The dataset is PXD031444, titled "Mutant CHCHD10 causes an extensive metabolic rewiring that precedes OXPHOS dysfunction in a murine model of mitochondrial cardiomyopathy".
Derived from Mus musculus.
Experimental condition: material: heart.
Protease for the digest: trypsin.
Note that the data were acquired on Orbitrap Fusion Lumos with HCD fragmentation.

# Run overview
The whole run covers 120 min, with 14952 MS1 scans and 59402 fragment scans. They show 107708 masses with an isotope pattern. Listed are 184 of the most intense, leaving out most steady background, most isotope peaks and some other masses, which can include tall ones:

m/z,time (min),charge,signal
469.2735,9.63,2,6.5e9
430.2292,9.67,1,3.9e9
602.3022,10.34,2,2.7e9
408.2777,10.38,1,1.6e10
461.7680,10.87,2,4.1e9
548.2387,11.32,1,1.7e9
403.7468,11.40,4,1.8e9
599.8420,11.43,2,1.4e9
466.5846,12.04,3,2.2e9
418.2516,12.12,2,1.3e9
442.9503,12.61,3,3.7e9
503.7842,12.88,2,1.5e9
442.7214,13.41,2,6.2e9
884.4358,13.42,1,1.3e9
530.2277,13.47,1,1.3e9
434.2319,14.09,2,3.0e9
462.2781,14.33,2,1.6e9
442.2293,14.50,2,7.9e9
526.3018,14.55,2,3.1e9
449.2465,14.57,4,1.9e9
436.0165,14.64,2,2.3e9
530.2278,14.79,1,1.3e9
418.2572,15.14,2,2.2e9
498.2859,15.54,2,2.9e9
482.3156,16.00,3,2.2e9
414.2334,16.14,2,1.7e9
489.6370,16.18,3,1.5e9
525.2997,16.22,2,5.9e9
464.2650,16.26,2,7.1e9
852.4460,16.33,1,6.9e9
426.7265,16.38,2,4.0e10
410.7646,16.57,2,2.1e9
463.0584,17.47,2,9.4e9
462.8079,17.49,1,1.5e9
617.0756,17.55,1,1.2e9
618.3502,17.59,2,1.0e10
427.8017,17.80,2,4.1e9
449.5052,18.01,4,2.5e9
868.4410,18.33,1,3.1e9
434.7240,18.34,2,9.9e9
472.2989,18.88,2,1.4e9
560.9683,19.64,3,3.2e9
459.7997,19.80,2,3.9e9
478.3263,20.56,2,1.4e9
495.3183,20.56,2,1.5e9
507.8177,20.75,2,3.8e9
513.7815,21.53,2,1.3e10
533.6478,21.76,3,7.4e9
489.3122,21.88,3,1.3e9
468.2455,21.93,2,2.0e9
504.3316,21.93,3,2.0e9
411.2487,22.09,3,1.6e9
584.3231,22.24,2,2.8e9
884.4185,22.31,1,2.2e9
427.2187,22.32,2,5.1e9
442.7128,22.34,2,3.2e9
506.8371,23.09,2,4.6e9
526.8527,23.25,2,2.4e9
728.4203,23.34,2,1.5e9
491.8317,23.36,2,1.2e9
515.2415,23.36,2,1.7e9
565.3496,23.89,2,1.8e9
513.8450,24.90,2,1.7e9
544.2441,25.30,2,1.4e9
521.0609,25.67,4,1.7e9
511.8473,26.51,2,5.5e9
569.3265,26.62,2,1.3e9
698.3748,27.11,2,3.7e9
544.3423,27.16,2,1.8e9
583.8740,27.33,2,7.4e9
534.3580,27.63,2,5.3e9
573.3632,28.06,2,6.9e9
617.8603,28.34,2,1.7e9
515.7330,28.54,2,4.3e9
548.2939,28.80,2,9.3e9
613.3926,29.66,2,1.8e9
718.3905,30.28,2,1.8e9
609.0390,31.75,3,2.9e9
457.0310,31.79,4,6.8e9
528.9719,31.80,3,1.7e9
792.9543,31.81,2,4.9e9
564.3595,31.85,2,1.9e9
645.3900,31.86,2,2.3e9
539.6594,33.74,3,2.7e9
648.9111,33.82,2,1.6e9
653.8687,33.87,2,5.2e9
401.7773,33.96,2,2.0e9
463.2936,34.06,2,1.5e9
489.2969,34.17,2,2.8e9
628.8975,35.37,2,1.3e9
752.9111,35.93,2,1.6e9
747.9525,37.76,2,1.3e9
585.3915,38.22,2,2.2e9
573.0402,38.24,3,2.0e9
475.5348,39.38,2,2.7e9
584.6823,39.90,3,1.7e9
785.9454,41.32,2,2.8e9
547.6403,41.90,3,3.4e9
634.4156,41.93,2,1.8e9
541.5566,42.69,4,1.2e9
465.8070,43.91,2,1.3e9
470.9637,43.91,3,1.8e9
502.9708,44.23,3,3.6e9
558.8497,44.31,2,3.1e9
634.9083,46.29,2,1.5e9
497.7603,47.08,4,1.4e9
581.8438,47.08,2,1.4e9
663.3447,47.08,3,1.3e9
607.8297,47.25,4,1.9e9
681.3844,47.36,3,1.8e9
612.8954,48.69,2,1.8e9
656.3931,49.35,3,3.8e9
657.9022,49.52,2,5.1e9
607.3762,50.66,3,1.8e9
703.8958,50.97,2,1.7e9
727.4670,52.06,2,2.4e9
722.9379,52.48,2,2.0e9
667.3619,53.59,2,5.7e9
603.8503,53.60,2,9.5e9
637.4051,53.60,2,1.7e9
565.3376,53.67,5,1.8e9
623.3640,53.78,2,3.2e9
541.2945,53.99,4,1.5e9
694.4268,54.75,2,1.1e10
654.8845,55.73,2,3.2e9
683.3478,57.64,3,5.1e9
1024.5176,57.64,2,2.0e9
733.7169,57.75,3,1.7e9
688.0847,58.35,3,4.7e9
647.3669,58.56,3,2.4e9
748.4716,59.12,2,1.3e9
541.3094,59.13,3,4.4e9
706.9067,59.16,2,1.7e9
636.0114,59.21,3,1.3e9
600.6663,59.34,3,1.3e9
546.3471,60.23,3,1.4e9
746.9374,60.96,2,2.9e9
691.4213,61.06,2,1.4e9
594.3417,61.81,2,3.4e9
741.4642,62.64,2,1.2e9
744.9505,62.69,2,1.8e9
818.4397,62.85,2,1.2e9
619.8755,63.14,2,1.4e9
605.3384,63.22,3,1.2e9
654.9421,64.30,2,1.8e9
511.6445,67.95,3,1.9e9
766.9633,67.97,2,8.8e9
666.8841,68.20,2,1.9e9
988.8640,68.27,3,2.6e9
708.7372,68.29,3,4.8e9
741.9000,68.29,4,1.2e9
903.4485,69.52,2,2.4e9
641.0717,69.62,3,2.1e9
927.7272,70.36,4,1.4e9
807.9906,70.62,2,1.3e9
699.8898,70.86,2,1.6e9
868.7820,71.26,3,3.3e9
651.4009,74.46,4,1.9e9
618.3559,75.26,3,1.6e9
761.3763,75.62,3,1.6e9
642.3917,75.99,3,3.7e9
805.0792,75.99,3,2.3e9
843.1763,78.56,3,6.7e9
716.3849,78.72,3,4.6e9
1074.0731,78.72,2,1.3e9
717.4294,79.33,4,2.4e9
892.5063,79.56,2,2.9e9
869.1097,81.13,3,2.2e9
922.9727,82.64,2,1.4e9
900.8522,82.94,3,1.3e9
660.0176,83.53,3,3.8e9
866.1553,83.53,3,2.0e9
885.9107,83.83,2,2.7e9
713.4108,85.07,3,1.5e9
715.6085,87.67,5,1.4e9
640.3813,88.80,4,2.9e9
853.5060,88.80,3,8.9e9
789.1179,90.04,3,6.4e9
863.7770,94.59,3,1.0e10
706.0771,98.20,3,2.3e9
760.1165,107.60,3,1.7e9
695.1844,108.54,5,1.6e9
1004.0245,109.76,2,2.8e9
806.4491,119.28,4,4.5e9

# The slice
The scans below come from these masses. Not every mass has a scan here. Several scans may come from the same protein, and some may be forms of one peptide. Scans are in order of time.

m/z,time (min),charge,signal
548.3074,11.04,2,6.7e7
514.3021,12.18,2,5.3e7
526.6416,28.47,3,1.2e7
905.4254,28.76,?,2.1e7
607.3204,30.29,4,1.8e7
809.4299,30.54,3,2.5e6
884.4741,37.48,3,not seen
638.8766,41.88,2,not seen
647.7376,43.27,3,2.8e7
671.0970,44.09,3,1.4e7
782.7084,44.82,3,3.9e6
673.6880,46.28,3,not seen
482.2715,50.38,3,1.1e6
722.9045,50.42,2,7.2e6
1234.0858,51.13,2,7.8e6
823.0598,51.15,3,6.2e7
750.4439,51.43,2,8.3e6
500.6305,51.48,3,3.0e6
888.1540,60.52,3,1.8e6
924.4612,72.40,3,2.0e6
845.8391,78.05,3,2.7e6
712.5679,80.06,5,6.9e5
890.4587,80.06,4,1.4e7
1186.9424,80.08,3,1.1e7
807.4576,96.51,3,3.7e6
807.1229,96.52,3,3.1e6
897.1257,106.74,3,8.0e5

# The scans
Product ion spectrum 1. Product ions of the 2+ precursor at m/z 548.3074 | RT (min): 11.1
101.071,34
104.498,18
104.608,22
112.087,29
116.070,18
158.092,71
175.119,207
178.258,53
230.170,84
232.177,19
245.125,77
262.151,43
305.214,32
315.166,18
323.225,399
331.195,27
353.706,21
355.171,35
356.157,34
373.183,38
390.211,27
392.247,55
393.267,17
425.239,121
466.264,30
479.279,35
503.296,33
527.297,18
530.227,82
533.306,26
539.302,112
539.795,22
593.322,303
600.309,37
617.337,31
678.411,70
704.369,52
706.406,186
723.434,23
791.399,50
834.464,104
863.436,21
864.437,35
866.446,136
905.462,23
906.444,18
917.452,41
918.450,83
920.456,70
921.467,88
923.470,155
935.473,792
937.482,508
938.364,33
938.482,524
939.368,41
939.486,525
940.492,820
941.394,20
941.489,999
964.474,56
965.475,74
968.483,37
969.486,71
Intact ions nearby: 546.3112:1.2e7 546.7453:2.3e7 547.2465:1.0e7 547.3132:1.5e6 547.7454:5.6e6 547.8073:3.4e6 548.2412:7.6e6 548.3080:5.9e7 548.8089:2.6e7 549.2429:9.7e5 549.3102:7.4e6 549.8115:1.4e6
Explained peaks:
  175.119 y1 +R
  262.151 y2 +S
  390.211 y3 +Q
  503.296 y4 +L
  617.337 y5 +N
  704.369 y6 +S
  392.247 b1 +[+304.2071]-S
  479.279 b2 +S
  593.322 b3 +N
  706.406 b4 +L
  834.464 b5 +Q
  158.092 y1-NH3
  245.125 y2-NH3
  373.183 y3-NH3
  600.309 y5-NH3
  678.411 a4
  539.302 precursor-H2O++
  539.795 precursor-NH3++
  101.071 immonium Q
  112.087 immonium R-NH3
  305.214 tag ion
Ranked matches:
#1 [+304.2071]-SSNLQSR	0.99
Source protein: LIM domain-binding protein 3 (Ldb3, Q9JKS4) (or a close relative)

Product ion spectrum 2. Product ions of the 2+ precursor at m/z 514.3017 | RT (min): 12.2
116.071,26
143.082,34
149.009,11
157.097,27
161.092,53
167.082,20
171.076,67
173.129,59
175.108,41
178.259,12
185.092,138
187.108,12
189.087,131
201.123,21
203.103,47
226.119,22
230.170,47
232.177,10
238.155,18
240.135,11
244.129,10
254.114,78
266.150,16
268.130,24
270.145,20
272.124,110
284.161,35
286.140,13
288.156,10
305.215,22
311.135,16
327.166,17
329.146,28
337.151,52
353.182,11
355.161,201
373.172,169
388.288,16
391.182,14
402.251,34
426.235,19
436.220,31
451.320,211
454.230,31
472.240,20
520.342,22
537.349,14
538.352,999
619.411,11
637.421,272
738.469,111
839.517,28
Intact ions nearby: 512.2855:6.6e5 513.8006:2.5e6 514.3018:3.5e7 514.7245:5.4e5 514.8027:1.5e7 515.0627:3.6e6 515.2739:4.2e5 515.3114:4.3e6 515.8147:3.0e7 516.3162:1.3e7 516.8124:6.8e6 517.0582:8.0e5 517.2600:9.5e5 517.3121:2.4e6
Explained peaks:
  451.320 y1 +K[+304.2071]
  538.352 y2 +S
  637.421 y3 +V
  738.469 y4 +T
  839.517 y5 +T
  189.087 b2 +ST
  391.182 b4 +TT
  520.342 y2-H2O
  619.411 y3-H2O
  171.076 b2-H2O
  272.124 b3-H2O
  373.172 b4-H2O
  472.240 b5-H2O
  161.092 a2
  173.129 TV-CO internal
  175.108 TT-CO internal
  185.092 TT-H2O internal
  187.108 VS internal
  201.123 TV internal
  203.103 TT internal
  270.145 TVS-H2O internal
  288.156 TVS internal
  305.215 tag ion
Ranked matches:
#1 STTTVSK[+304.2071]	0.99
Source protein: LIM domain-binding protein 3 (Ldb3, Q9JKS4)

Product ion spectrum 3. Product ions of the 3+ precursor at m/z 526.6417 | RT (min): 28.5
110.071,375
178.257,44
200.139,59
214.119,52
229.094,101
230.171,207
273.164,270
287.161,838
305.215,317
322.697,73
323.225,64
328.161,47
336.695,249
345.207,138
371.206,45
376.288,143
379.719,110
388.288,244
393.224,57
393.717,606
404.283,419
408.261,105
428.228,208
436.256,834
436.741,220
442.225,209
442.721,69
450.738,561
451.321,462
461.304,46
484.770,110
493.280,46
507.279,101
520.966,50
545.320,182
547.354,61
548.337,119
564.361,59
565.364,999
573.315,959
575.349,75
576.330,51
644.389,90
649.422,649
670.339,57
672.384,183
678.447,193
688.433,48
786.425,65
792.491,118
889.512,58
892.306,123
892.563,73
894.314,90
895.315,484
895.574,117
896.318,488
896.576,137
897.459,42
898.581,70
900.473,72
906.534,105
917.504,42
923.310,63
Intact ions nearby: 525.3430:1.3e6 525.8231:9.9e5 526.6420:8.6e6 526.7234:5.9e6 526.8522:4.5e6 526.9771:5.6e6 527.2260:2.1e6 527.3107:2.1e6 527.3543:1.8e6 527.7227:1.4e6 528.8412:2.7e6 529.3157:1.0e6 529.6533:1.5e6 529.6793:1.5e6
Explained peaks:
  451.321 y1 +K[+304.2071]
  565.364 y2 +N
  678.447 y3 +I
  792.491 y4 +N
  906.534 y5 +N
  436.256 b1 +[+304.2071]-M
  573.315 b2 +H
  287.161 b2++
  672.384 b3 +V
  336.695 b3++
  786.425 b4 +N
  393.717 b4++
  900.473 b5 +N
  450.738 b5++
  507.279 b6++ +I
  547.354 y2-H2O
  548.337 y2-NH3
  889.512 y5-NH3
  442.225 b5-NH3++
  408.261 a1
  545.320 a2
  644.389 a3
  520.966 precursor-NH3+++
  214.119 VN internal
  229.094 NN internal
  328.161 VNN internal
  110.071 immonium H
  305.215 tag ion
Ranked matches:
#1 [+304.2071]-MHVNNINK[+304.2071]	0.99
Source protein: N-acetylated-alpha-linked acidic dipeptidase 2 (Naalad2, Q9CZR2)

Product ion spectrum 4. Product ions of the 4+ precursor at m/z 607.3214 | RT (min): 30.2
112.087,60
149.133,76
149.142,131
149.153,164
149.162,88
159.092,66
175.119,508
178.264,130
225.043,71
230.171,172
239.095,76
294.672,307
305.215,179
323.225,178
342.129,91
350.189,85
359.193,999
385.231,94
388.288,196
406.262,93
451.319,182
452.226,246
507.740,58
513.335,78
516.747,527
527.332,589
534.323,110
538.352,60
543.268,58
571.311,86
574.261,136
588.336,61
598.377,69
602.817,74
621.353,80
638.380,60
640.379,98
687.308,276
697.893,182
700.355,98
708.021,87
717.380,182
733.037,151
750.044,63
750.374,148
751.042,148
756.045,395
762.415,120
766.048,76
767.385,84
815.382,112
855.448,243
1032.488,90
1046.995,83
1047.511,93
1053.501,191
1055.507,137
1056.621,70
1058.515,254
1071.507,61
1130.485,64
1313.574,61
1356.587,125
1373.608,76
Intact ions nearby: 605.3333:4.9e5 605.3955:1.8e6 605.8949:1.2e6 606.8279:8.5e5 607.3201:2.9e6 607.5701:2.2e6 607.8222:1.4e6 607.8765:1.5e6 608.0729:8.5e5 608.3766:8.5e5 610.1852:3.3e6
Explained peaks:
  175.119 y1 +R
  588.336 y4 +WAR
  294.672 y4++
  717.380 y5 +E
  359.193 y5++
  452.226 y7++ +AD
  1032.488 y8 +E
  516.747 y8++
  574.261 y9++ +D
  1373.608 y11 +PE
  687.308 y11++
  406.262 b1 +[+304.2071]-T
  534.323 b2 +Q
  621.353 b3 +S
  527.332 b4++ +K[+304.2071]
  640.379 b6++ +PE
  697.893 b7++ +D
  762.415 b8++ +E
  855.448 b10++ +AD
  385.231 y3-NH3
  571.311 y4-NH3
  700.355 y5-NH3
  350.189 y5-H2O++
  815.382 y6-NH3
  507.740 y8-H2O++
  1130.485 y9-NH3
  1356.587 y11-NH3
  602.817 precursor-H2O++++
  342.129 PED internal
  543.268 EWAR internal
  112.087 immonium R-NH3
  159.092 immonium W
  305.215 tag ion
Ranked matches:
#1 [+304.2071]-TQSK[+304.2071]PEDEADEWARR	0.99
Source protein: LIM domain-binding protein 3 (Ldb3, Q9JKS4)

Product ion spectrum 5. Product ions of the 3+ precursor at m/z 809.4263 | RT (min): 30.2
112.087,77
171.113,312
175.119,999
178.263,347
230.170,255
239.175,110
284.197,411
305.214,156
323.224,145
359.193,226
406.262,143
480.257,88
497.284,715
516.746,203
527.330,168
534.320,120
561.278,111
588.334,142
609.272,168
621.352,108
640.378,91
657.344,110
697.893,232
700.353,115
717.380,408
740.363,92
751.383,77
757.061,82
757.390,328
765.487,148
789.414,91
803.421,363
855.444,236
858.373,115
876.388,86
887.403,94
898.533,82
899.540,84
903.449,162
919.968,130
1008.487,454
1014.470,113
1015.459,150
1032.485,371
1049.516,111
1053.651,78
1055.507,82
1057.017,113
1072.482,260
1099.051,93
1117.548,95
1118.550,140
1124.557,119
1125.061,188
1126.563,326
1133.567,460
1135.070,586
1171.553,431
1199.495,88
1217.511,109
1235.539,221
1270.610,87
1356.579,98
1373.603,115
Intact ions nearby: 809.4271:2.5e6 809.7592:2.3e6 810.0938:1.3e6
Same neutral mass as scan 4, in a different charge state and at about the same time. Shared peaks include that scan's b10++, y1, y4, y5, y5++, y8, y8++ and y11.
Explained peaks:
  175.119 y1 +R
  588.334 y4 +WAR
  717.380 y5 +E
  359.193 y5++
  903.449 y7 +AD
  1032.485 y8 +E
  516.746 y8++
  1373.603 y11 +PED
  406.262 b1 +[+304.2071]-T
  534.320 b2 +Q
  621.352 b3 +S
  1053.651 b4 +K[+304.2071]
  527.330 b4++
  640.378 b6++ +PE
  697.893 b7++ +D
  855.444 b10++ +EAD
  919.968 b11++ +E
  700.353 y5-NH3
  1014.470 y8-H2O
  1015.459 y8-NH3
  1356.579 y11-NH3
  789.414 b9-NH3++
  803.421 precursor-H2O+++
  112.087 immonium R-NH3
  305.214 tag ion
Ranked matches:
#1 [+304.2071]-TQSK[+304.2071]PEDEADEWARR	0.99
Source protein: LIM domain-binding protein 3 (Ldb3, Q9JKS4)

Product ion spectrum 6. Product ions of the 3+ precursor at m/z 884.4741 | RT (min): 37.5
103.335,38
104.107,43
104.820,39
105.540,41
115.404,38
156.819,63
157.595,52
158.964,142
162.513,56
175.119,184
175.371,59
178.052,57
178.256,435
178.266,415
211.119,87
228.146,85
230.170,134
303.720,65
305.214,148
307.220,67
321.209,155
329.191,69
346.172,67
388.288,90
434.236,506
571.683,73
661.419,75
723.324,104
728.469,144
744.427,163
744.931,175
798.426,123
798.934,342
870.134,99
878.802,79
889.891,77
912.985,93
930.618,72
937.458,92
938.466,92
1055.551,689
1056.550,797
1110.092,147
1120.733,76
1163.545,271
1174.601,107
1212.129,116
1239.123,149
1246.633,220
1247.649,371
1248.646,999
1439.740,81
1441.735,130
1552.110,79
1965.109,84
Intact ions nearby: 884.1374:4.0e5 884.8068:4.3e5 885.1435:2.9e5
Explained peaks: none made
Ranked matches: unidentified

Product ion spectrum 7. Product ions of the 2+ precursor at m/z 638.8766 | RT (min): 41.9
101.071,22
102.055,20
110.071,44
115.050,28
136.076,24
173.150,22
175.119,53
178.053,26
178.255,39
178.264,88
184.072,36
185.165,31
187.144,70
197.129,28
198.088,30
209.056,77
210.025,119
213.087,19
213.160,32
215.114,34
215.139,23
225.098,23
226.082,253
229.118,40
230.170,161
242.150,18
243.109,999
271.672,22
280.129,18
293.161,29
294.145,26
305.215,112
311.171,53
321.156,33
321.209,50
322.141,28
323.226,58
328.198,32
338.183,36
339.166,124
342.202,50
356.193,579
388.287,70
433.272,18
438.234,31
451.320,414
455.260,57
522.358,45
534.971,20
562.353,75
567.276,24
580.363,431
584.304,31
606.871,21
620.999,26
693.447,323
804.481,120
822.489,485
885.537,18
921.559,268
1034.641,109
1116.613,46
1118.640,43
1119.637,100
Explained peaks:
  451.320 y1 +K[+304.2071]
  580.363 y2 +E
  693.447 y3 +I
  822.489 y4 +E
  921.559 y5 +V
  1034.641 y6 +L
  243.109 b2 +NQ
  356.193 b3 +L
  455.260 b4 +V
  584.304 b5 +E
  562.353 y2-H2O
  804.481 y4-H2O
  225.098 b2-H2O
  226.082 b2-NH3
  338.183 b3-H2O
  339.166 b3-NH3
  438.234 b4-NH3
  567.276 b5-NH3
  215.114 a2
  328.198 a3
  185.165 LV-CO internal
  213.160 LV internal
  229.118 VE internal
  242.150 QL internal
  342.202 LVE internal
  101.071 immonium Q
  102.055 immonium E
  305.215 tag ion
Ranked matches:
#1 NQLVEIEK[+304.2071]	0.99
Source protein: Haptoglobin (Hp, Q61646)

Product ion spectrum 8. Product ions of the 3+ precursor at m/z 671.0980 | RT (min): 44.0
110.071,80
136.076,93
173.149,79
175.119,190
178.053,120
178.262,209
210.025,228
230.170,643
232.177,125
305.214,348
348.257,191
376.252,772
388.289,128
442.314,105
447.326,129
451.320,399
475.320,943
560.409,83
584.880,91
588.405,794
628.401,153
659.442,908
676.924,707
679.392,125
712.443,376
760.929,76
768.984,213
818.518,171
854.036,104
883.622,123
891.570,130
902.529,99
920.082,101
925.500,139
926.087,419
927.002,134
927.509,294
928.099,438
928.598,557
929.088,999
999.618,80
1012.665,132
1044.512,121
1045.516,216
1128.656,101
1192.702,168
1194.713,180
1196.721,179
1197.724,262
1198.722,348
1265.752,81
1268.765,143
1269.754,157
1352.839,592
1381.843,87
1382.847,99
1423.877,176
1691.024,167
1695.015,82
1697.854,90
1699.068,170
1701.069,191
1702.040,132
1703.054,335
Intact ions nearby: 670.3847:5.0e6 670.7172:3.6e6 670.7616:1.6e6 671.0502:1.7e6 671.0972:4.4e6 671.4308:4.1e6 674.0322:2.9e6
Explained peaks:
  451.320 y1 +K[+304.2071]
  883.622 y2 +K[+304.2071]
  442.314 y2++
  1012.665 y3 +E
  584.880 y5++ +GV
  628.401 y6++ +S
  1352.839 y7 +P
  676.924 y7++
  1423.877 y8 +A
  712.443 y8++
  768.984 y9++ +I
  818.518 y10++ +V
  376.252 b1 +[+304.2071]-A
  475.320 b2 +V
  588.405 b3 +I
  659.442 b4 +A
  999.618 b8
  1128.656 b9 +E
  348.257 a1
  447.326 a2
  560.409 a3
  902.529 PSGVEK[+304.2071] internal
  305.214 tag ion
Ranked matches:
#1 [+304.2071]-AVIAPSGVEK[+304.2071]K[+304.2071]	0.99
Source protein: NADH dehydrogenase [ubiquinone] 1 beta subcomplex subunit 11, mitochondrial (Ndufb11, O09111)

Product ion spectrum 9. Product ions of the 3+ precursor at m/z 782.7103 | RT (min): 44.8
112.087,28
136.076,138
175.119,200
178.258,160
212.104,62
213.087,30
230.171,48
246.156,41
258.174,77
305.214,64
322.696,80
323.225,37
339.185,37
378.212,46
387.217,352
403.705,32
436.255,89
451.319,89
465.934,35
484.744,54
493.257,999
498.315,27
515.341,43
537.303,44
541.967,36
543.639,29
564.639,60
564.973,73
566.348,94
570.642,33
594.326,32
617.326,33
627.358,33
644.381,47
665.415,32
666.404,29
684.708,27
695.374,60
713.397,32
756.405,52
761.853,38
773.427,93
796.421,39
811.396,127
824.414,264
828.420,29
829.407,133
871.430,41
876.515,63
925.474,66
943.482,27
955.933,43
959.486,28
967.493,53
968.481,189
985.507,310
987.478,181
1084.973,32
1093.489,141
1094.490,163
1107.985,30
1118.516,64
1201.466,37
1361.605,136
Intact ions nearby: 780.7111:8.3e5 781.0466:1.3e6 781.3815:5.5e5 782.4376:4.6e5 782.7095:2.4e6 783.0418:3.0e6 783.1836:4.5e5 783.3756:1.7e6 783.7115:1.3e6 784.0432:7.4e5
Explained peaks:
  175.119 y1 +R
  515.341 y4 +ALR
  258.174 y4++
  644.381 y5 +E
  322.696 y5++
  773.427 y6 +E
  387.217 y6++
  985.507 y8 +PD
  493.257 y8++
  761.853 y12++
  955.933 y16++
  436.255 b1 +[+304.2071]-M
  537.303 b2 +T
  594.326 b3 +G
  695.374 b4 +T
  824.414 b5 +E
  987.478 b6 +Y
  1118.516 b7 +M
  1361.605 b9 +QD
  498.315 y4-NH3
  627.358 y5-NH3
  756.405 y6-NH3
  378.212 y6-H2O++
  871.430 y7-NH3
  967.493 y8-H2O
  968.481 y8-NH3
  484.744 y8-NH3++
  796.421 a5
  959.486 a6
  213.087 DP internal
  112.087 immonium R-NH3
  136.076 immonium Y
  305.214 tag ion
Ranked matches:
#1 [+304.2071]-MTGTEYMQDPDEEALRR	0.99
Source protein: LIM domain-binding protein 3 (Ldb3, Q9JKS4)

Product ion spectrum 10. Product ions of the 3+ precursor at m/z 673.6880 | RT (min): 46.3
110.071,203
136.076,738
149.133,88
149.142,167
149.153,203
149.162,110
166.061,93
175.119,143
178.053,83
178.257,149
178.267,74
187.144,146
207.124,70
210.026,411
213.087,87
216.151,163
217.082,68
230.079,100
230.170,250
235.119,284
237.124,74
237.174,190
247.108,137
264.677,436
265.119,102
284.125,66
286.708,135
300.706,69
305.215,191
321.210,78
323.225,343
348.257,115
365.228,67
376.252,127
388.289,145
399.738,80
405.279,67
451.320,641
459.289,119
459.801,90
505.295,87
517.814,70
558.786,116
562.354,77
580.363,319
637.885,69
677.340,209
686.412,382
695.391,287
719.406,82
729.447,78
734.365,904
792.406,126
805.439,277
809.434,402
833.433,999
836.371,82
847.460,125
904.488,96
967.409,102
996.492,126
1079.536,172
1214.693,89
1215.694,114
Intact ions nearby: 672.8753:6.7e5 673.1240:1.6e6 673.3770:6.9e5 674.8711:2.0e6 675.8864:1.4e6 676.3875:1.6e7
Explained peaks:
  451.320 y1 +K[+304.2071]
  580.363 y2 +E
  695.391 y3 +D
  809.434 y4 +N
  376.252 b1 +[+304.2071]-A
  505.295 b2 +E
  677.340 b4 +GD
  734.365 b5 +G
  833.433 b6 +V
  996.492 b7 +Y
  562.354 y2-H2O
  792.406 y4-NH3
  1079.536 b8-H2O
  348.257 a1
  805.439 a6
  230.079 ND internal
  237.124 YT-CO internal
  247.108 YT-H2O internal
  265.119 YT internal
  136.076 immonium Y
  305.215 tag ion
Ranked matches:
#1 [+304.2071]-AEGDGVYTLNDEK[+304.2071]	0.99
Source protein: Haptoglobin (Hp, Q61646)

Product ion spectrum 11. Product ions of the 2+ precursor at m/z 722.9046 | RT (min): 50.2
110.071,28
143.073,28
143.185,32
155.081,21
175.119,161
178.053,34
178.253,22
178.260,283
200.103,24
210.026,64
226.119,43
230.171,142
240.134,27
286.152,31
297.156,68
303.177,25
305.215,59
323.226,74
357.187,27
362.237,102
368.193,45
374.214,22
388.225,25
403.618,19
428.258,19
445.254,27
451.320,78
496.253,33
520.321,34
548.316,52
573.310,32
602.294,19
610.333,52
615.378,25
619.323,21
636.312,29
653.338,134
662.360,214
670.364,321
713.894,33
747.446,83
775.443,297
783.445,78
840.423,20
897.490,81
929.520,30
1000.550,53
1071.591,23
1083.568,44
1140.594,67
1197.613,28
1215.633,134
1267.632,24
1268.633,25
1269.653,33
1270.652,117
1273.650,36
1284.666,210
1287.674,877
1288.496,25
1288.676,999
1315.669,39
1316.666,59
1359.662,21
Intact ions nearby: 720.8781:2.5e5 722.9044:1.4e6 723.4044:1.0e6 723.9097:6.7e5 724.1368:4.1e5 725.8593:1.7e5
Explained peaks:
  175.119 y1 +R
  303.177 y2 +Q
  374.214 y3 +A
  445.254 y4 +A
  573.310 y6 +GA
  670.364 y7 +P
  783.445 y8 +L
  897.490 y9 +N
  1083.568 y10 +W
  362.237 b1 +[+304.2071]-G
  548.316 b2 +W
  662.360 b3 +N
  775.443 b4 +L
  929.520 b6 +PG
  1000.550 b7 +A
  1071.591 b8 +A
  286.152 y2-NH3
  357.187 y3-NH3
  653.338 y7-NH3
  520.321 a2
  747.446 a4
  713.894 precursor-H2O++
  200.103 GAA internal
  226.119 PGA internal
  297.156 PGAA internal
  368.193 PGAAA internal
  496.253 PGAAAQ internal
  305.215 tag ion
Ranked matches:
#1 [+304.2071]-GWNLPGAAAQR	0.99
Source protein: N-acetylated-alpha-linked acidic dipeptidase 2 (Naalad2, Q9CZR2)

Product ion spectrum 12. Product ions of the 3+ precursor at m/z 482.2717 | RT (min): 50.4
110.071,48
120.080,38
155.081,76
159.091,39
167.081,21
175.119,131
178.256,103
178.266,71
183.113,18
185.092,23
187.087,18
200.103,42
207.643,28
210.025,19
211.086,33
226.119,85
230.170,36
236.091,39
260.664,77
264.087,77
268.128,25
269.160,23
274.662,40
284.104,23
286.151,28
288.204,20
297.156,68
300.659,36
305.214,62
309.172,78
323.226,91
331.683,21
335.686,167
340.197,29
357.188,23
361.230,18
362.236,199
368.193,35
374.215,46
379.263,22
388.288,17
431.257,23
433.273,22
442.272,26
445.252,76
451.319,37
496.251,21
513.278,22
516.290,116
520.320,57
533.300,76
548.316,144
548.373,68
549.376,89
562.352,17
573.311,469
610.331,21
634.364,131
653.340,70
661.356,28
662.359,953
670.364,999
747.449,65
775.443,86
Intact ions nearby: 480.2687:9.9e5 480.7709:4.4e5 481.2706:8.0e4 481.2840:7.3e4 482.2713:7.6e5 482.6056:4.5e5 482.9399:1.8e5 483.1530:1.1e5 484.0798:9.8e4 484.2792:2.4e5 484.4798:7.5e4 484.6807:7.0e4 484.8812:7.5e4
The same neutral mass as scan 11, in a different charge state and at about the same time. Shared peaks include that scan's b2, b3, b4, y1, y3, y4, y6 and y7.
Explained peaks:
  175.119 y1 +R
  374.215 y3 +AQ
  445.252 y4 +A
  516.290 y5 +A
  573.311 y6 +G
  670.364 y7 +P
  335.686 y7++
  362.236 b1 +[+304.2071]-G
  548.316 b2 +W
  662.359 b3 +N
  775.443 b4 +L
  286.151 y2-NH3
  357.188 y3-NH3
  653.340 y7-NH3
  520.320 a2
  634.364 a3
  747.449 a4
  155.081 PG internal
  200.103 AQ internal
  226.119 PGA internal
  297.156 PGAA internal
  368.193 PGAAA internal
  496.251 PGAAAQ internal
  159.091 immonium W
  305.214 tag ion
Ranked matches:
#1 [+304.2071]-GWNLPGAAAQR	0.99
Source protein: N-acetylated-alpha-linked acidic dipeptidase 2 (Naalad2, Q9CZR2)

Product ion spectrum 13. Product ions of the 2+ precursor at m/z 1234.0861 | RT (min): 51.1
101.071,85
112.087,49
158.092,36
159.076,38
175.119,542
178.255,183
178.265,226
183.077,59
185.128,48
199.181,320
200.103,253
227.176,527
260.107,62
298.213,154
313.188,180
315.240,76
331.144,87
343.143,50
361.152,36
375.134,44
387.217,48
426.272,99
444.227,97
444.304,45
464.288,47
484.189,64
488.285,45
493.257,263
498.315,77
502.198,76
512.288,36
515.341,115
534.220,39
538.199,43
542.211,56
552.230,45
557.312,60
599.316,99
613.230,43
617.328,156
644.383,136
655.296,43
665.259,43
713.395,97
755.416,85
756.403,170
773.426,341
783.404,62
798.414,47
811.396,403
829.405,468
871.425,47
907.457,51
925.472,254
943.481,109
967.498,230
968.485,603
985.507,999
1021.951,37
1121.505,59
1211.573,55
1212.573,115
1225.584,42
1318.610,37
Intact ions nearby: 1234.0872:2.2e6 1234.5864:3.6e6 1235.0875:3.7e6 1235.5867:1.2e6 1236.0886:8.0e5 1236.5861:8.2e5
Relative to scan 9, the neutral mass is about 121.05 Da heavier. Shared peaks include scan 9's y1, y4, y5, y6 and y8. Shifted by that mass: scan 9's b1 to 557.312 (b5 here).
Explained peaks:
  175.119 y1 +R
  444.304 y3 +LR
  515.341 y4 +A
  644.383 y5 +E
  773.426 y6 +E
  985.507 y8 +PD
  227.176 b2 +IL
  298.213 b3 +A
  426.272 b4 +Q
  557.312 b5 +M
  158.092 y1-NH3
  498.315 y4-NH3
  755.416 y6-H2O
  756.403 y6-NH3
  871.425 y7-NH3
  967.498 y8-H2O
  968.485 y8-NH3
  1211.573 y10-NH3
  798.414 b8-H2O
  199.181 a2
  159.076 TG internal
  185.128 LA internal
  200.103 AQ internal
  260.107 QM internal
  313.188 LAQ internal
  331.144 AQM internal
  343.143 QMT-H2O internal
  361.152 QMT internal
  375.134 MQD internal
  444.227 LAQM internal
  538.199 YMQD internal
  542.211 PDEEA internal
  655.296 PDEEAL internal
  101.071 immonium Q
  112.087 immonium R-NH3
Ranked matches:
#1 ILAQMTGTEYMQDPDEEALRR	0.99
Source protein: LIM domain-binding protein 3 (Ldb3, Q9JKS4)

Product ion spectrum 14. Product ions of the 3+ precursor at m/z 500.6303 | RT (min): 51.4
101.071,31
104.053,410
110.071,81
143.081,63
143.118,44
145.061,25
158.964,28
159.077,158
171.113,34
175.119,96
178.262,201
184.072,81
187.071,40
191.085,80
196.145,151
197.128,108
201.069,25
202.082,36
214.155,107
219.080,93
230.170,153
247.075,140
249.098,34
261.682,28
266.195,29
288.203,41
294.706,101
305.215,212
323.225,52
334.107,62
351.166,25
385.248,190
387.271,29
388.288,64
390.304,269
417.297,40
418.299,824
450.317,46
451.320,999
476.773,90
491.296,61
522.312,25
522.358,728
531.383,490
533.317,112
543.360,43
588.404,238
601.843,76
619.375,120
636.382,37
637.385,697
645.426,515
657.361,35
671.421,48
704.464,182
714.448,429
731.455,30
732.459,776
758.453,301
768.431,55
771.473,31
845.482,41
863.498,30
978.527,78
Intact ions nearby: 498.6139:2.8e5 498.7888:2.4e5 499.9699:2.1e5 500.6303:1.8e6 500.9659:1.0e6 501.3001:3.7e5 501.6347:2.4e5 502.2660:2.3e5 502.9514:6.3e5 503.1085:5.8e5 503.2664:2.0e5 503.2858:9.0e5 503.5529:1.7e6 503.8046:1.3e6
Explained peaks:
  451.320 y1 +K[+304.2071]
  522.358 y2 +A
  261.682 y2++
  637.385 y3 +D
  768.431 y4 +M
  418.299 b1 +[+304.2071]-I
  531.383 b2 +I
  588.404 b3 +G
  645.426 b4 +G
  732.459 b5 +S
  863.498 b6 +M
  978.527 b7 +D
  619.375 y3-H2O
  714.448 b5-H2O
  845.482 b6-H2O
  390.304 a1
  704.464 a5
  143.118 IG-CO internal
  145.061 GS internal
  159.077 DA-CO internal
  171.113 IG internal
  184.072 GGS-H2O internal
  187.071 DA internal
  191.085 SM-CO internal
  201.069 SM-H2O internal
  202.082 GGS internal
  219.080 SM internal
  247.075 MD internal
  334.107 SMD internal
  104.053 immonium M
  305.215 tag ion
Ranked matches:
#1 [+304.2071]-IIGGSMDAK[+304.2071]	0.99
Source protein: Haptoglobin (Hp, Q61646)

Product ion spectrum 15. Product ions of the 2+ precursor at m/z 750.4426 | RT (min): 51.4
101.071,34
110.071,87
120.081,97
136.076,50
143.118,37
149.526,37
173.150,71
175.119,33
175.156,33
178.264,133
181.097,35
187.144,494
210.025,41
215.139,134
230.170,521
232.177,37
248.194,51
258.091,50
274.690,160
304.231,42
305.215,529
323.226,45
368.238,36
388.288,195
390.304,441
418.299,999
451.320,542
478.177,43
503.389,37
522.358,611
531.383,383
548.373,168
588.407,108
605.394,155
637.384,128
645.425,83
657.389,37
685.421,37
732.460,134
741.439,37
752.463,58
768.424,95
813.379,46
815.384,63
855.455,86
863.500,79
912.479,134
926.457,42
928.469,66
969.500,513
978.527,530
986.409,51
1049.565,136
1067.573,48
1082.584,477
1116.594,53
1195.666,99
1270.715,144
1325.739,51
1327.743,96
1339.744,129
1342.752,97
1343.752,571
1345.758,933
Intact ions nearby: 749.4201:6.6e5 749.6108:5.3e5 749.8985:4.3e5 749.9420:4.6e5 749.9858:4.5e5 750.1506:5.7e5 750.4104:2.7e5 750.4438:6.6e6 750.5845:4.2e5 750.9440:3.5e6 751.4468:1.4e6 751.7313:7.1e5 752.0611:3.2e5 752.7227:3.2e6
The same neutral mass as scan 14, in a different charge state and at about the same time. The peaks in common include scan 14's b4, b5, b6, b7, y1, y2, y3 and y4.
Explained peaks:
  451.320 y1 +K[+304.2071]
  522.358 y2 +A
  637.384 y3 +D
  768.424 y4 +M
  855.455 y5 +S
  912.479 y6 +G
  969.500 y7 +G
  1082.584 y8 +I
  418.299 b1 +[+304.2071]-I
  531.383 b2 +I
  588.407 b3 +G
  645.425 b4 +G
  732.460 b5 +S
  863.500 b6 +M
  978.527 b7 +D
  1049.565 b8 +A
  390.304 a1
  503.389 a2
  741.439 precursor-H2O++
  305.215 tag ion
Ranked matches:
#1 [+304.2071]-IIGGSMDAK[+304.2071]	0.99
Source protein: Haptoglobin (Hp, Q61646)

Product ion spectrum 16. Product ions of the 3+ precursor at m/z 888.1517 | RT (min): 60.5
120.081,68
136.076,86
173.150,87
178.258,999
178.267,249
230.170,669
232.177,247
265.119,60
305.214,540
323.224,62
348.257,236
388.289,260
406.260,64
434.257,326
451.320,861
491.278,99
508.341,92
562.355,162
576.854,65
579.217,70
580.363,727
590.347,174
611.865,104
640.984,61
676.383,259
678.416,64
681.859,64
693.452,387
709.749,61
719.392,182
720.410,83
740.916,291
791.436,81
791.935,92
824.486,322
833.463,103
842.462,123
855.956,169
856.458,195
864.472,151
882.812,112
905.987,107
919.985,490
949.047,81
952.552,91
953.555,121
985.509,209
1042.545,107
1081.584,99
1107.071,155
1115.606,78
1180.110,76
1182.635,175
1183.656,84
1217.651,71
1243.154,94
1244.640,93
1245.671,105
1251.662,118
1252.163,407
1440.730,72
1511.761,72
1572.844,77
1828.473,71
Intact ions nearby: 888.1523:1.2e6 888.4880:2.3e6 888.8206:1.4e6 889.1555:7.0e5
Explained peaks:
  451.320 y1 +K[+304.2071]
  580.363 y2 +E
  693.452 y3 +I
  824.486 y4 +M
  952.552 y5 +Q
  1081.584 y6 +E
  1182.635 y7 +T
  1440.730 y9 +EE
  1511.761 y10 +A
  434.257 b1 +[+304.2071]-E
  491.278 b2 +G
  590.347 b3 +V
  719.392 b4 +E
  611.865 b6++ +K[+304.2071]A
  676.383 b7++ +E
  740.916 b8++ +E
  791.436 b9++ +T
  855.956 b10++ +E
  919.985 b11++ +Q
  985.509 b12++ +M
  406.260 a1
  562.355 a3
  305.214 tag ion
  791.935 b9++ M+1
  856.458 b10++ M+1
Ranked matches:
#1 [+304.2071]-EGVEK[+304.2071]AEETEQMIEK[+304.2071]	0.99
Source protein: Synaptic vesicle membrane protein VAT-1 homolog-like (Vat1l, Q80TB8)

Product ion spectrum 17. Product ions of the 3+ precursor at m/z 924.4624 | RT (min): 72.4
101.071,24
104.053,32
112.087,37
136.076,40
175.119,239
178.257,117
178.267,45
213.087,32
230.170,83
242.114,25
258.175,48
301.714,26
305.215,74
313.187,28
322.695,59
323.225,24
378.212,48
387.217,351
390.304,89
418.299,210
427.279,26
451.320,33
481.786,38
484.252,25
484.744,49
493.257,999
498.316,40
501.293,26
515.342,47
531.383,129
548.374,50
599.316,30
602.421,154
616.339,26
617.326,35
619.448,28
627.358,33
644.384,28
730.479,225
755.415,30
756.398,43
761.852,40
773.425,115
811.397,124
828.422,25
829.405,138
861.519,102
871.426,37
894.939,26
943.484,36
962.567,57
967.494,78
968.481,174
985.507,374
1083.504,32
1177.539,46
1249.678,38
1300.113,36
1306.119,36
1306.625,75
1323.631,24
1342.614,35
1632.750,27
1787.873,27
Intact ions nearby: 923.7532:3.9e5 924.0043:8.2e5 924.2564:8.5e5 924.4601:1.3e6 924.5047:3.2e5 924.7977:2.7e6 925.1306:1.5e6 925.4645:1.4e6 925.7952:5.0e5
Against scan 13, this peptide measures about 304.21 Da heavier. Recurring here: scan 13's y1, y4, y5, y6 and y8. Moved by the same mass: scan 13's b2 to 531.383, b3 to 602.421, b4 to 730.479, b5 to 861.519.
Explained peaks:
  175.119 y1 +R
  515.342 y4 +ALR
  258.175 y4++
  644.384 y5 +E
  322.695 y5++
  773.425 y6 +E
  387.217 y6++
  985.507 y8 +PD
  493.257 y8++
  761.852 y12++
  1177.539 y20++
  418.299 b1 +[+304.2071]-I
  531.383 b2 +L
  602.421 b3 +A
  730.479 b4 +Q
  861.519 b5 +M
  962.567 b6 +T
  1249.678 b9 +GTE
  427.279 y3-NH3
  498.316 y4-NH3
  627.358 y5-NH3
  755.415 y6-H2O
  756.398 y6-NH3
  378.212 y6-H2O++
  871.426 y7-NH3
  967.494 y8-H2O
  968.481 y8-NH3
  484.252 y8-H2O++
  484.744 y8-NH3++
  1083.504 y9-NH3
  1342.614 y11-NH3
  390.304 a1
  213.087 DP internal
  313.187 LAQ internal
  101.071 immonium Q
  104.053 immonium M
  112.087 immonium R-NH3
  136.076 immonium Y
  305.215 tag ion
Ranked matches:
#1 [+304.2071]-ILAQMTGTEYMQDPDEEALRR	0.99
Source protein: LIM domain-binding protein 3 (Ldb3, Q9JKS4)

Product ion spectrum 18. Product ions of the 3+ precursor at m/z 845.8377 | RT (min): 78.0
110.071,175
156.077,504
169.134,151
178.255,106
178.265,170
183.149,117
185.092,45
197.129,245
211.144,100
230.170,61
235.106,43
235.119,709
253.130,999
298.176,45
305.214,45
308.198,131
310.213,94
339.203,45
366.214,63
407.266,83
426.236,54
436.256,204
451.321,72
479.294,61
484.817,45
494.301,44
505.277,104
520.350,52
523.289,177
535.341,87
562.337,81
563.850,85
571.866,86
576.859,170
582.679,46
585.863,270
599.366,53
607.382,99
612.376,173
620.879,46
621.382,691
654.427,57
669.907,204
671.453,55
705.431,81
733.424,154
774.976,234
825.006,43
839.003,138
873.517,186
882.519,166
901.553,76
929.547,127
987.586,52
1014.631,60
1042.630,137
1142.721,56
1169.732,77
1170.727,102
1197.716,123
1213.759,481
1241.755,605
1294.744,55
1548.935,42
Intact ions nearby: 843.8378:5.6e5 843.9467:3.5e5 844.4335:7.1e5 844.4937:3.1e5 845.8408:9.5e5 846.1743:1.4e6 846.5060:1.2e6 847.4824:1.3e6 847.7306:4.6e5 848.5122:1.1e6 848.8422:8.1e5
Explained peaks:
  156.077 y1 +H
  253.130 y2 +P
  366.214 y3 +I
  562.337 y5 +PV
  1197.716 y11
  1294.744 y12 +P
  671.453 b3 +[+304.2071]-RPI
  484.817 b6++ +PIS
  535.341 b7++ +T
  1170.727 b8 +T
  585.863 b8++
  1241.755 b9 +A
  621.382 b9++
  669.907 b10++ +P
  1548.935 b12 +PI
  774.976 b12++
  839.003 b13++ +Q
  882.519 b14++ +S
  987.586 b16++ +PL
  235.119 y2-H2O
  654.427 b3-NH3
  576.859 b8-H2O++
  612.376 b9-H2O++
  873.517 b14-H2O++
  1142.721 a8
  1213.759 a9
  169.134 PV-CO internal
  183.149 PI-CO internal
  185.092 SP internal
  197.129 PV internal
  211.144 PI internal
  298.176 PIS internal
  308.198 PIP internal
  310.213 LPV internal
  339.203 PIQ internal
  407.266 PLPV internal
  426.236 PIQS internal
  436.256 PPIQ internal
  520.350 PLPVI internal
  523.289 PPIQS internal
  110.071 immonium H
  305.214 tag ion
Ranked matches:
#1 [+304.2071]-RPIPISTTAPPIQSPLPVIPH	0.99
Source protein: LIM domain-binding protein 3 (Ldb3, Q9JKS4)

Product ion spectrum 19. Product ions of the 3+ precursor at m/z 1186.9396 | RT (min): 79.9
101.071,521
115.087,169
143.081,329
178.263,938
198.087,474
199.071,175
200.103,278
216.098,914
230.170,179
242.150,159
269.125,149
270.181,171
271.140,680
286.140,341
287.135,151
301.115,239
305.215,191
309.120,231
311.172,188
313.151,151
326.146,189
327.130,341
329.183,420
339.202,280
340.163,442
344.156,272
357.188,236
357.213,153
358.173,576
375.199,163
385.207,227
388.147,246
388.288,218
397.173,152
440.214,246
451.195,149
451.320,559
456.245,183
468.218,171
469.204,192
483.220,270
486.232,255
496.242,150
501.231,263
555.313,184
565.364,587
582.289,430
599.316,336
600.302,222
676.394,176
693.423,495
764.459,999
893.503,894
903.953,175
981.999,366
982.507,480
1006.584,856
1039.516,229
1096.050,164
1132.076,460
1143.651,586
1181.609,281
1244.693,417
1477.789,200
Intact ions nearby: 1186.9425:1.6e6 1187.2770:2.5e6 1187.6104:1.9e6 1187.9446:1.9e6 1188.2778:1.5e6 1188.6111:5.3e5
Explained peaks:
  451.320 y1 +K[+304.2071]
  565.364 y2 +N
  693.423 y3 +Q
  764.459 y4 +A
  893.503 y5 +E
  1006.584 y6 +L
  1143.651 y7 +H
  1244.693 y8 +T
  903.953 y13++
  981.999 y15++ +GV
  1039.516 y16++ +D
  1096.050 y17++ +I
  143.081 b2 +AA
  271.140 b3 +Q
  358.173 b4 +S
  486.232 b5 +Q
  599.316 b6 +L
  676.394 y3-NH3
  340.163 b4-H2O
  468.218 b5-H2O
  469.204 b5-NH3
  582.289 b6-NH3
  115.087 a2
  198.087 QS-H2O internal
  200.103 AQ internal
  216.098 QS internal
  242.150 QL internal
  269.125 AQS-H2O internal
  270.181 VVA internal
  286.140 GDL internal
  287.135 AQS internal
  301.115 QGD internal
  311.172 SQL-H2O internal
  326.146 QSQ-H2O internal
  329.183 SQL internal
  344.156 QSQ internal
  385.207 GDLV internal
  388.147 SQGD internal
  101.071 immonium Q
  305.215 tag ion
  982.507 y15++ M+1
Ranked matches:
#1 AAQSQLSQGDLVVAIDGVNTDTMTHLEAQNK[+304.2071]	0.99
Source protein: LIM domain-binding protein 3 (Ldb3, Q9JKS4)

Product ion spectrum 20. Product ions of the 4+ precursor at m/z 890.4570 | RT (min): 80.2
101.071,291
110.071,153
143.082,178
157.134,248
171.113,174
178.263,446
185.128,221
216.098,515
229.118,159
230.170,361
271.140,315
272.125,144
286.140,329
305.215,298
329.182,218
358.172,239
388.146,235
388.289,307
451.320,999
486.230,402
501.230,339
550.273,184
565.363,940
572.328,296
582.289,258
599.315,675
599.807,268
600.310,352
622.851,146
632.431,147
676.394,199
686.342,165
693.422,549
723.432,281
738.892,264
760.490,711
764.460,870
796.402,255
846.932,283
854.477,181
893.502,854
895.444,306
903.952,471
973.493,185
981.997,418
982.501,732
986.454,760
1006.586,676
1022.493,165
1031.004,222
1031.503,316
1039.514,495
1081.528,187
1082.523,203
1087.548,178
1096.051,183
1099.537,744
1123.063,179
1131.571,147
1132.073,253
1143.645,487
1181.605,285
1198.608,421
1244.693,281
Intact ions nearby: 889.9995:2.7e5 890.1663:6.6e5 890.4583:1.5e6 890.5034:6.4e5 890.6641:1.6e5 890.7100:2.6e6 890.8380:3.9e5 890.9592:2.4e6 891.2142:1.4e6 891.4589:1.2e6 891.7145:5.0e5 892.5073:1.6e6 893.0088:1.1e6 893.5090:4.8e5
Same neutral mass as scan 19, in a different charge state and at about the same time. Shared peaks include scan 19's y5, y6, y7, y8, y13++, y15++, y16++ and y17++.
Explained peaks:
  451.320 y1 +K[+304.2071]
  565.363 y2 +N
  693.422 y3 +Q
  764.460 y4 +A
  893.502 y5 +E
  1006.586 y6 +L
  1143.645 y7 +H
  572.328 y7++
  1244.693 y8 +T
  622.851 y8++
  738.892 y10++ +TM
  796.402 y11++ +D
  846.932 y12++ +T
  903.952 y13++ +N
  981.997 y15++ +GV
  1039.514 y16++ +D
  1096.051 y17++ +I
  1131.571 y18++ +A
  143.082 b2 +AA
  271.140 b3 +Q
  358.172 b4 +S
  486.230 b5 +Q
  599.315 b6 +L
  686.342 b7 +S
  986.454 b10 +QGD
  1099.537 b11 +L
  1198.608 b12 +V
  676.394 y3-NH3
  895.444 y13-NH3++
  973.493 y15-NH3++
  1031.004 y16-NH3++
  1087.548 y17-NH3++
  1123.063 y18-NH3++
  582.289 b6-NH3
  1081.528 b11-H2O
  157.134 AI-CO internal
  171.113 VA internal
  185.128 AI internal
  216.098 QS internal
  229.118 DL internal
  272.125 DGV internal
  286.140 GDL internal
  329.182 SQL internal
  388.146 SQGD internal
  101.071 immonium Q
  110.071 immonium H
  305.215 tag ion
  982.501 y15++ M+1
  1031.503 y16-NH3++ M+1
  1082.523 b11-H2O M+1
  1132.073 y18++ M+1
Ranked matches:
#1 AAQSQLSQGDLVVAIDGVNTDTMTHLEAQNK[+304.2071]	0.99
Source protein: LIM domain-binding protein 3 (Ldb3, Q9JKS4)

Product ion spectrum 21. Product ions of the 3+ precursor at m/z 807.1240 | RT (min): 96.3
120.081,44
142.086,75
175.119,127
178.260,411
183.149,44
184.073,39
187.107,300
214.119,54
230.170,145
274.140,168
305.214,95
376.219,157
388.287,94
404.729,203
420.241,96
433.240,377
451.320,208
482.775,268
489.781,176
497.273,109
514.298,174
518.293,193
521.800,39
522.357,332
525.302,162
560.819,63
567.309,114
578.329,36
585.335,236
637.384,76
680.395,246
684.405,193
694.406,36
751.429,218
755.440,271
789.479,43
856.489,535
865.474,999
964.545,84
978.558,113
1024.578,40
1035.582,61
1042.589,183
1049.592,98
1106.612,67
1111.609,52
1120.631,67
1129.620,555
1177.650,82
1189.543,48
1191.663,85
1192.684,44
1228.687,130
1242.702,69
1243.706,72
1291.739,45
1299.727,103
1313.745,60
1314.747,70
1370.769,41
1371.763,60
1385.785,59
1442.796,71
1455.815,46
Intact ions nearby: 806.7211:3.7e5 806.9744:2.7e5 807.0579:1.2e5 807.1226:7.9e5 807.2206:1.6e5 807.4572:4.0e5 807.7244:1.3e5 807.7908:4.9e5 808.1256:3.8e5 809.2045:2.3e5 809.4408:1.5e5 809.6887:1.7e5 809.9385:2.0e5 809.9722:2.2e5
Explained peaks:
  175.119 y1 +R
  751.429 b4
  978.558 b7 +GVA
  1035.582 b8 +G
  120.081 immonium F
  305.214 tag ion
Ranked matches:
#1 [+304.2071]-LADFGVAGQLTDTM[+15.9949]AK[+304.2071]R picked at isotope +1	0.60
Source protein: Serine/threonine-protein kinase 3 (Stk3, Q9JI10) (or a close relative), if the peptide is right

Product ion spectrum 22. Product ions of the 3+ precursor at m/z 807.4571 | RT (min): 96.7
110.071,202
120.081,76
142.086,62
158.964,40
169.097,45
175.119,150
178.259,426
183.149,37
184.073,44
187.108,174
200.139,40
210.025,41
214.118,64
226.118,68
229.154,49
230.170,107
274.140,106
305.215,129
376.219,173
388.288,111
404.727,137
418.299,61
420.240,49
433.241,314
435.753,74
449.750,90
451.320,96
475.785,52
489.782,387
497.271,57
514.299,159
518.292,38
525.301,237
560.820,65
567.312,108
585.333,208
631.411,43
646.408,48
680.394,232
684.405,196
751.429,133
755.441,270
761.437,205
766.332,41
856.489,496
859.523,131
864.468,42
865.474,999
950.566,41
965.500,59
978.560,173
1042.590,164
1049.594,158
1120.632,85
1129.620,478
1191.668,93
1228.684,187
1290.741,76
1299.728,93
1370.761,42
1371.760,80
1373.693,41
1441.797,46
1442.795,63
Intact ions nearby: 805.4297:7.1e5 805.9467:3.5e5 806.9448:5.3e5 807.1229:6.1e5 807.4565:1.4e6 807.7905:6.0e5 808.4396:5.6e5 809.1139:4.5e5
Explained peaks:
  175.119 y1 +R
  965.500 y15++
  418.299 b1 +[+304.2071]-L
  751.429 b4 +ADF
  978.560 b7 +GVA
  950.566 a7
  120.081 immonium F
  305.215 tag ion
Ranked matches:
#1 [+304.2071]-LADFGVAGQLTDTM[+15.9949]AK[+304.2071]R picked at isotope +2	0.55
Source protein: Serine/threonine-protein kinase 3 (Stk3, Q9JI10) (or a close relative), if the peptide is right

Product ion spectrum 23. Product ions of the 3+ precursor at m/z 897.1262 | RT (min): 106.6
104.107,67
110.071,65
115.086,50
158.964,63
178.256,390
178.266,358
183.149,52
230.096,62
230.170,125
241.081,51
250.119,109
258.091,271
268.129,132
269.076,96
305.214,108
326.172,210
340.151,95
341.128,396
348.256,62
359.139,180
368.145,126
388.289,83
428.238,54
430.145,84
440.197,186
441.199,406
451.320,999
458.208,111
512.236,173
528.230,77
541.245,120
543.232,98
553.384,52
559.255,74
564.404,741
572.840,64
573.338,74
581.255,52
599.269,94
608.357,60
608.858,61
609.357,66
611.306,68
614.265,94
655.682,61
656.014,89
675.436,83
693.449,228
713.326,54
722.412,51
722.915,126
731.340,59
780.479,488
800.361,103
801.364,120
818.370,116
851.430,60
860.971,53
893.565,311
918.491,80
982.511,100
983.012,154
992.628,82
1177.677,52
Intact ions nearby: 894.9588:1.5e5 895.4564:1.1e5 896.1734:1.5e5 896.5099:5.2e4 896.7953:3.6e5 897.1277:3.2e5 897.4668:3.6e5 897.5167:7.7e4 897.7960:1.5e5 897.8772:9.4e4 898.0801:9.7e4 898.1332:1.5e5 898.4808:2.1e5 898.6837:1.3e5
Explained peaks: none made
Ranked matches: not identified

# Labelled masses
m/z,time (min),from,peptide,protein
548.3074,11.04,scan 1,[+304.2071]-SSNLQSR,Ldb3 (or a close relative)
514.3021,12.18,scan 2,STTTVSK[+304.2071],Ldb3
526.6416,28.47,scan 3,[+304.2071]-MHVNNINK[+304.2071],Naalad2
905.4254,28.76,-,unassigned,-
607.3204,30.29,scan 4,[+304.2071]-TQSK[+304.2071]PEDEADEWARR,Ldb3
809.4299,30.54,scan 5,[+304.2071]-TQSK[+304.2071]PEDEADEWARR,Ldb3
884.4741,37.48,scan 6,unassigned,-
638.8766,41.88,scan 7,NQLVEIEK[+304.2071],Hp
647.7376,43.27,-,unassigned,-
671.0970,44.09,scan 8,[+304.2071]-AVIAPSGVEK[+304.2071]K[+304.2071],Ndufb11
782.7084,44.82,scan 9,[+304.2071]-MTGTEYMQDPDEEALRR,Ldb3
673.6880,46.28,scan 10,[+304.2071]-AEGDGVYTLNDEK[+304.2071],Hp
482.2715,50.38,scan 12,[+304.2071]-GWNLPGAAAQR,Naalad2
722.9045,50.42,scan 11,[+304.2071]-GWNLPGAAAQR,Naalad2
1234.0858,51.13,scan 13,ILAQMTGTEYMQDPDEEALRR,Ldb3
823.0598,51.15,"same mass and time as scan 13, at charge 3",ILAQMTGTEYMQDPDEEALRR,Ldb3
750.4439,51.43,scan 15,[+304.2071]-IIGGSMDAK[+304.2071],Hp
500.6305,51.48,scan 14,[+304.2071]-IIGGSMDAK[+304.2071],Hp
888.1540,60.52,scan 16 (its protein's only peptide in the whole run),[+304.2071]-EGVEK[+304.2071]AEETEQMIEK[+304.2071],Vat1l (rests on one peptide)
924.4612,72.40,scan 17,[+304.2071]-ILAQMTGTEYMQDPDEEALRR,Ldb3
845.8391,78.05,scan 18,[+304.2071]-RPIPISTTAPPIQSPLPVIPH,Ldb3
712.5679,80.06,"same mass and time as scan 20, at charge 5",AAQSQLSQGDLVVAIDGVNTDTMTHLEAQNK[+304.2071],Ldb3
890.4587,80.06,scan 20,AAQSQLSQGDLVVAIDGVNTDTMTHLEAQNK[+304.2071],Ldb3
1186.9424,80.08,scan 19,AAQSQLSQGDLVVAIDGVNTDTMTHLEAQNK[+304.2071],Ldb3
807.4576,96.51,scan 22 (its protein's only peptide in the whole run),[+304.2071]-LADFGVAGQLTDTM[+15.9949]AK[+304.2071]R picked at isotope +2 (uncertain),"Stk3 (or a close relative), if the peptide is right (rests on one peptide)"
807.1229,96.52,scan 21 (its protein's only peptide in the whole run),[+304.2071]-LADFGVAGQLTDTM[+15.9949]AK[+304.2071]R picked at isotope +1 (uncertain),"Stk3 (or a close relative), if the peptide is right (rests on one peptide)"
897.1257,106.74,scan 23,unassigned,-

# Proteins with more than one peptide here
- Scans 1, 2, 4, 5, 9, 13, 17, 18, 19 and 20: 7 peptides of LIM domain-binding protein 3 (Ldb3, Q9JKS4). These scans cover residues 38-68, 85-105, 249-270, 274-294 and 501-507 of its 723 residues. 1 of the peptides could also come from a close relative.
- Scans 3, 11 and 12: 2 peptides of N-acetylated-alpha-linked acidic dipeptidase 2 (Naalad2, Q9CZR2). These scans cover residues 235-245 and 334-341 of its 740 residues.
- Scans 7, 10, 14 and 15: 3 peptides of Haptoglobin (Hp, Q61646). These scans cover residues 60-72, 103-111 and 169-176 of its 347 residues.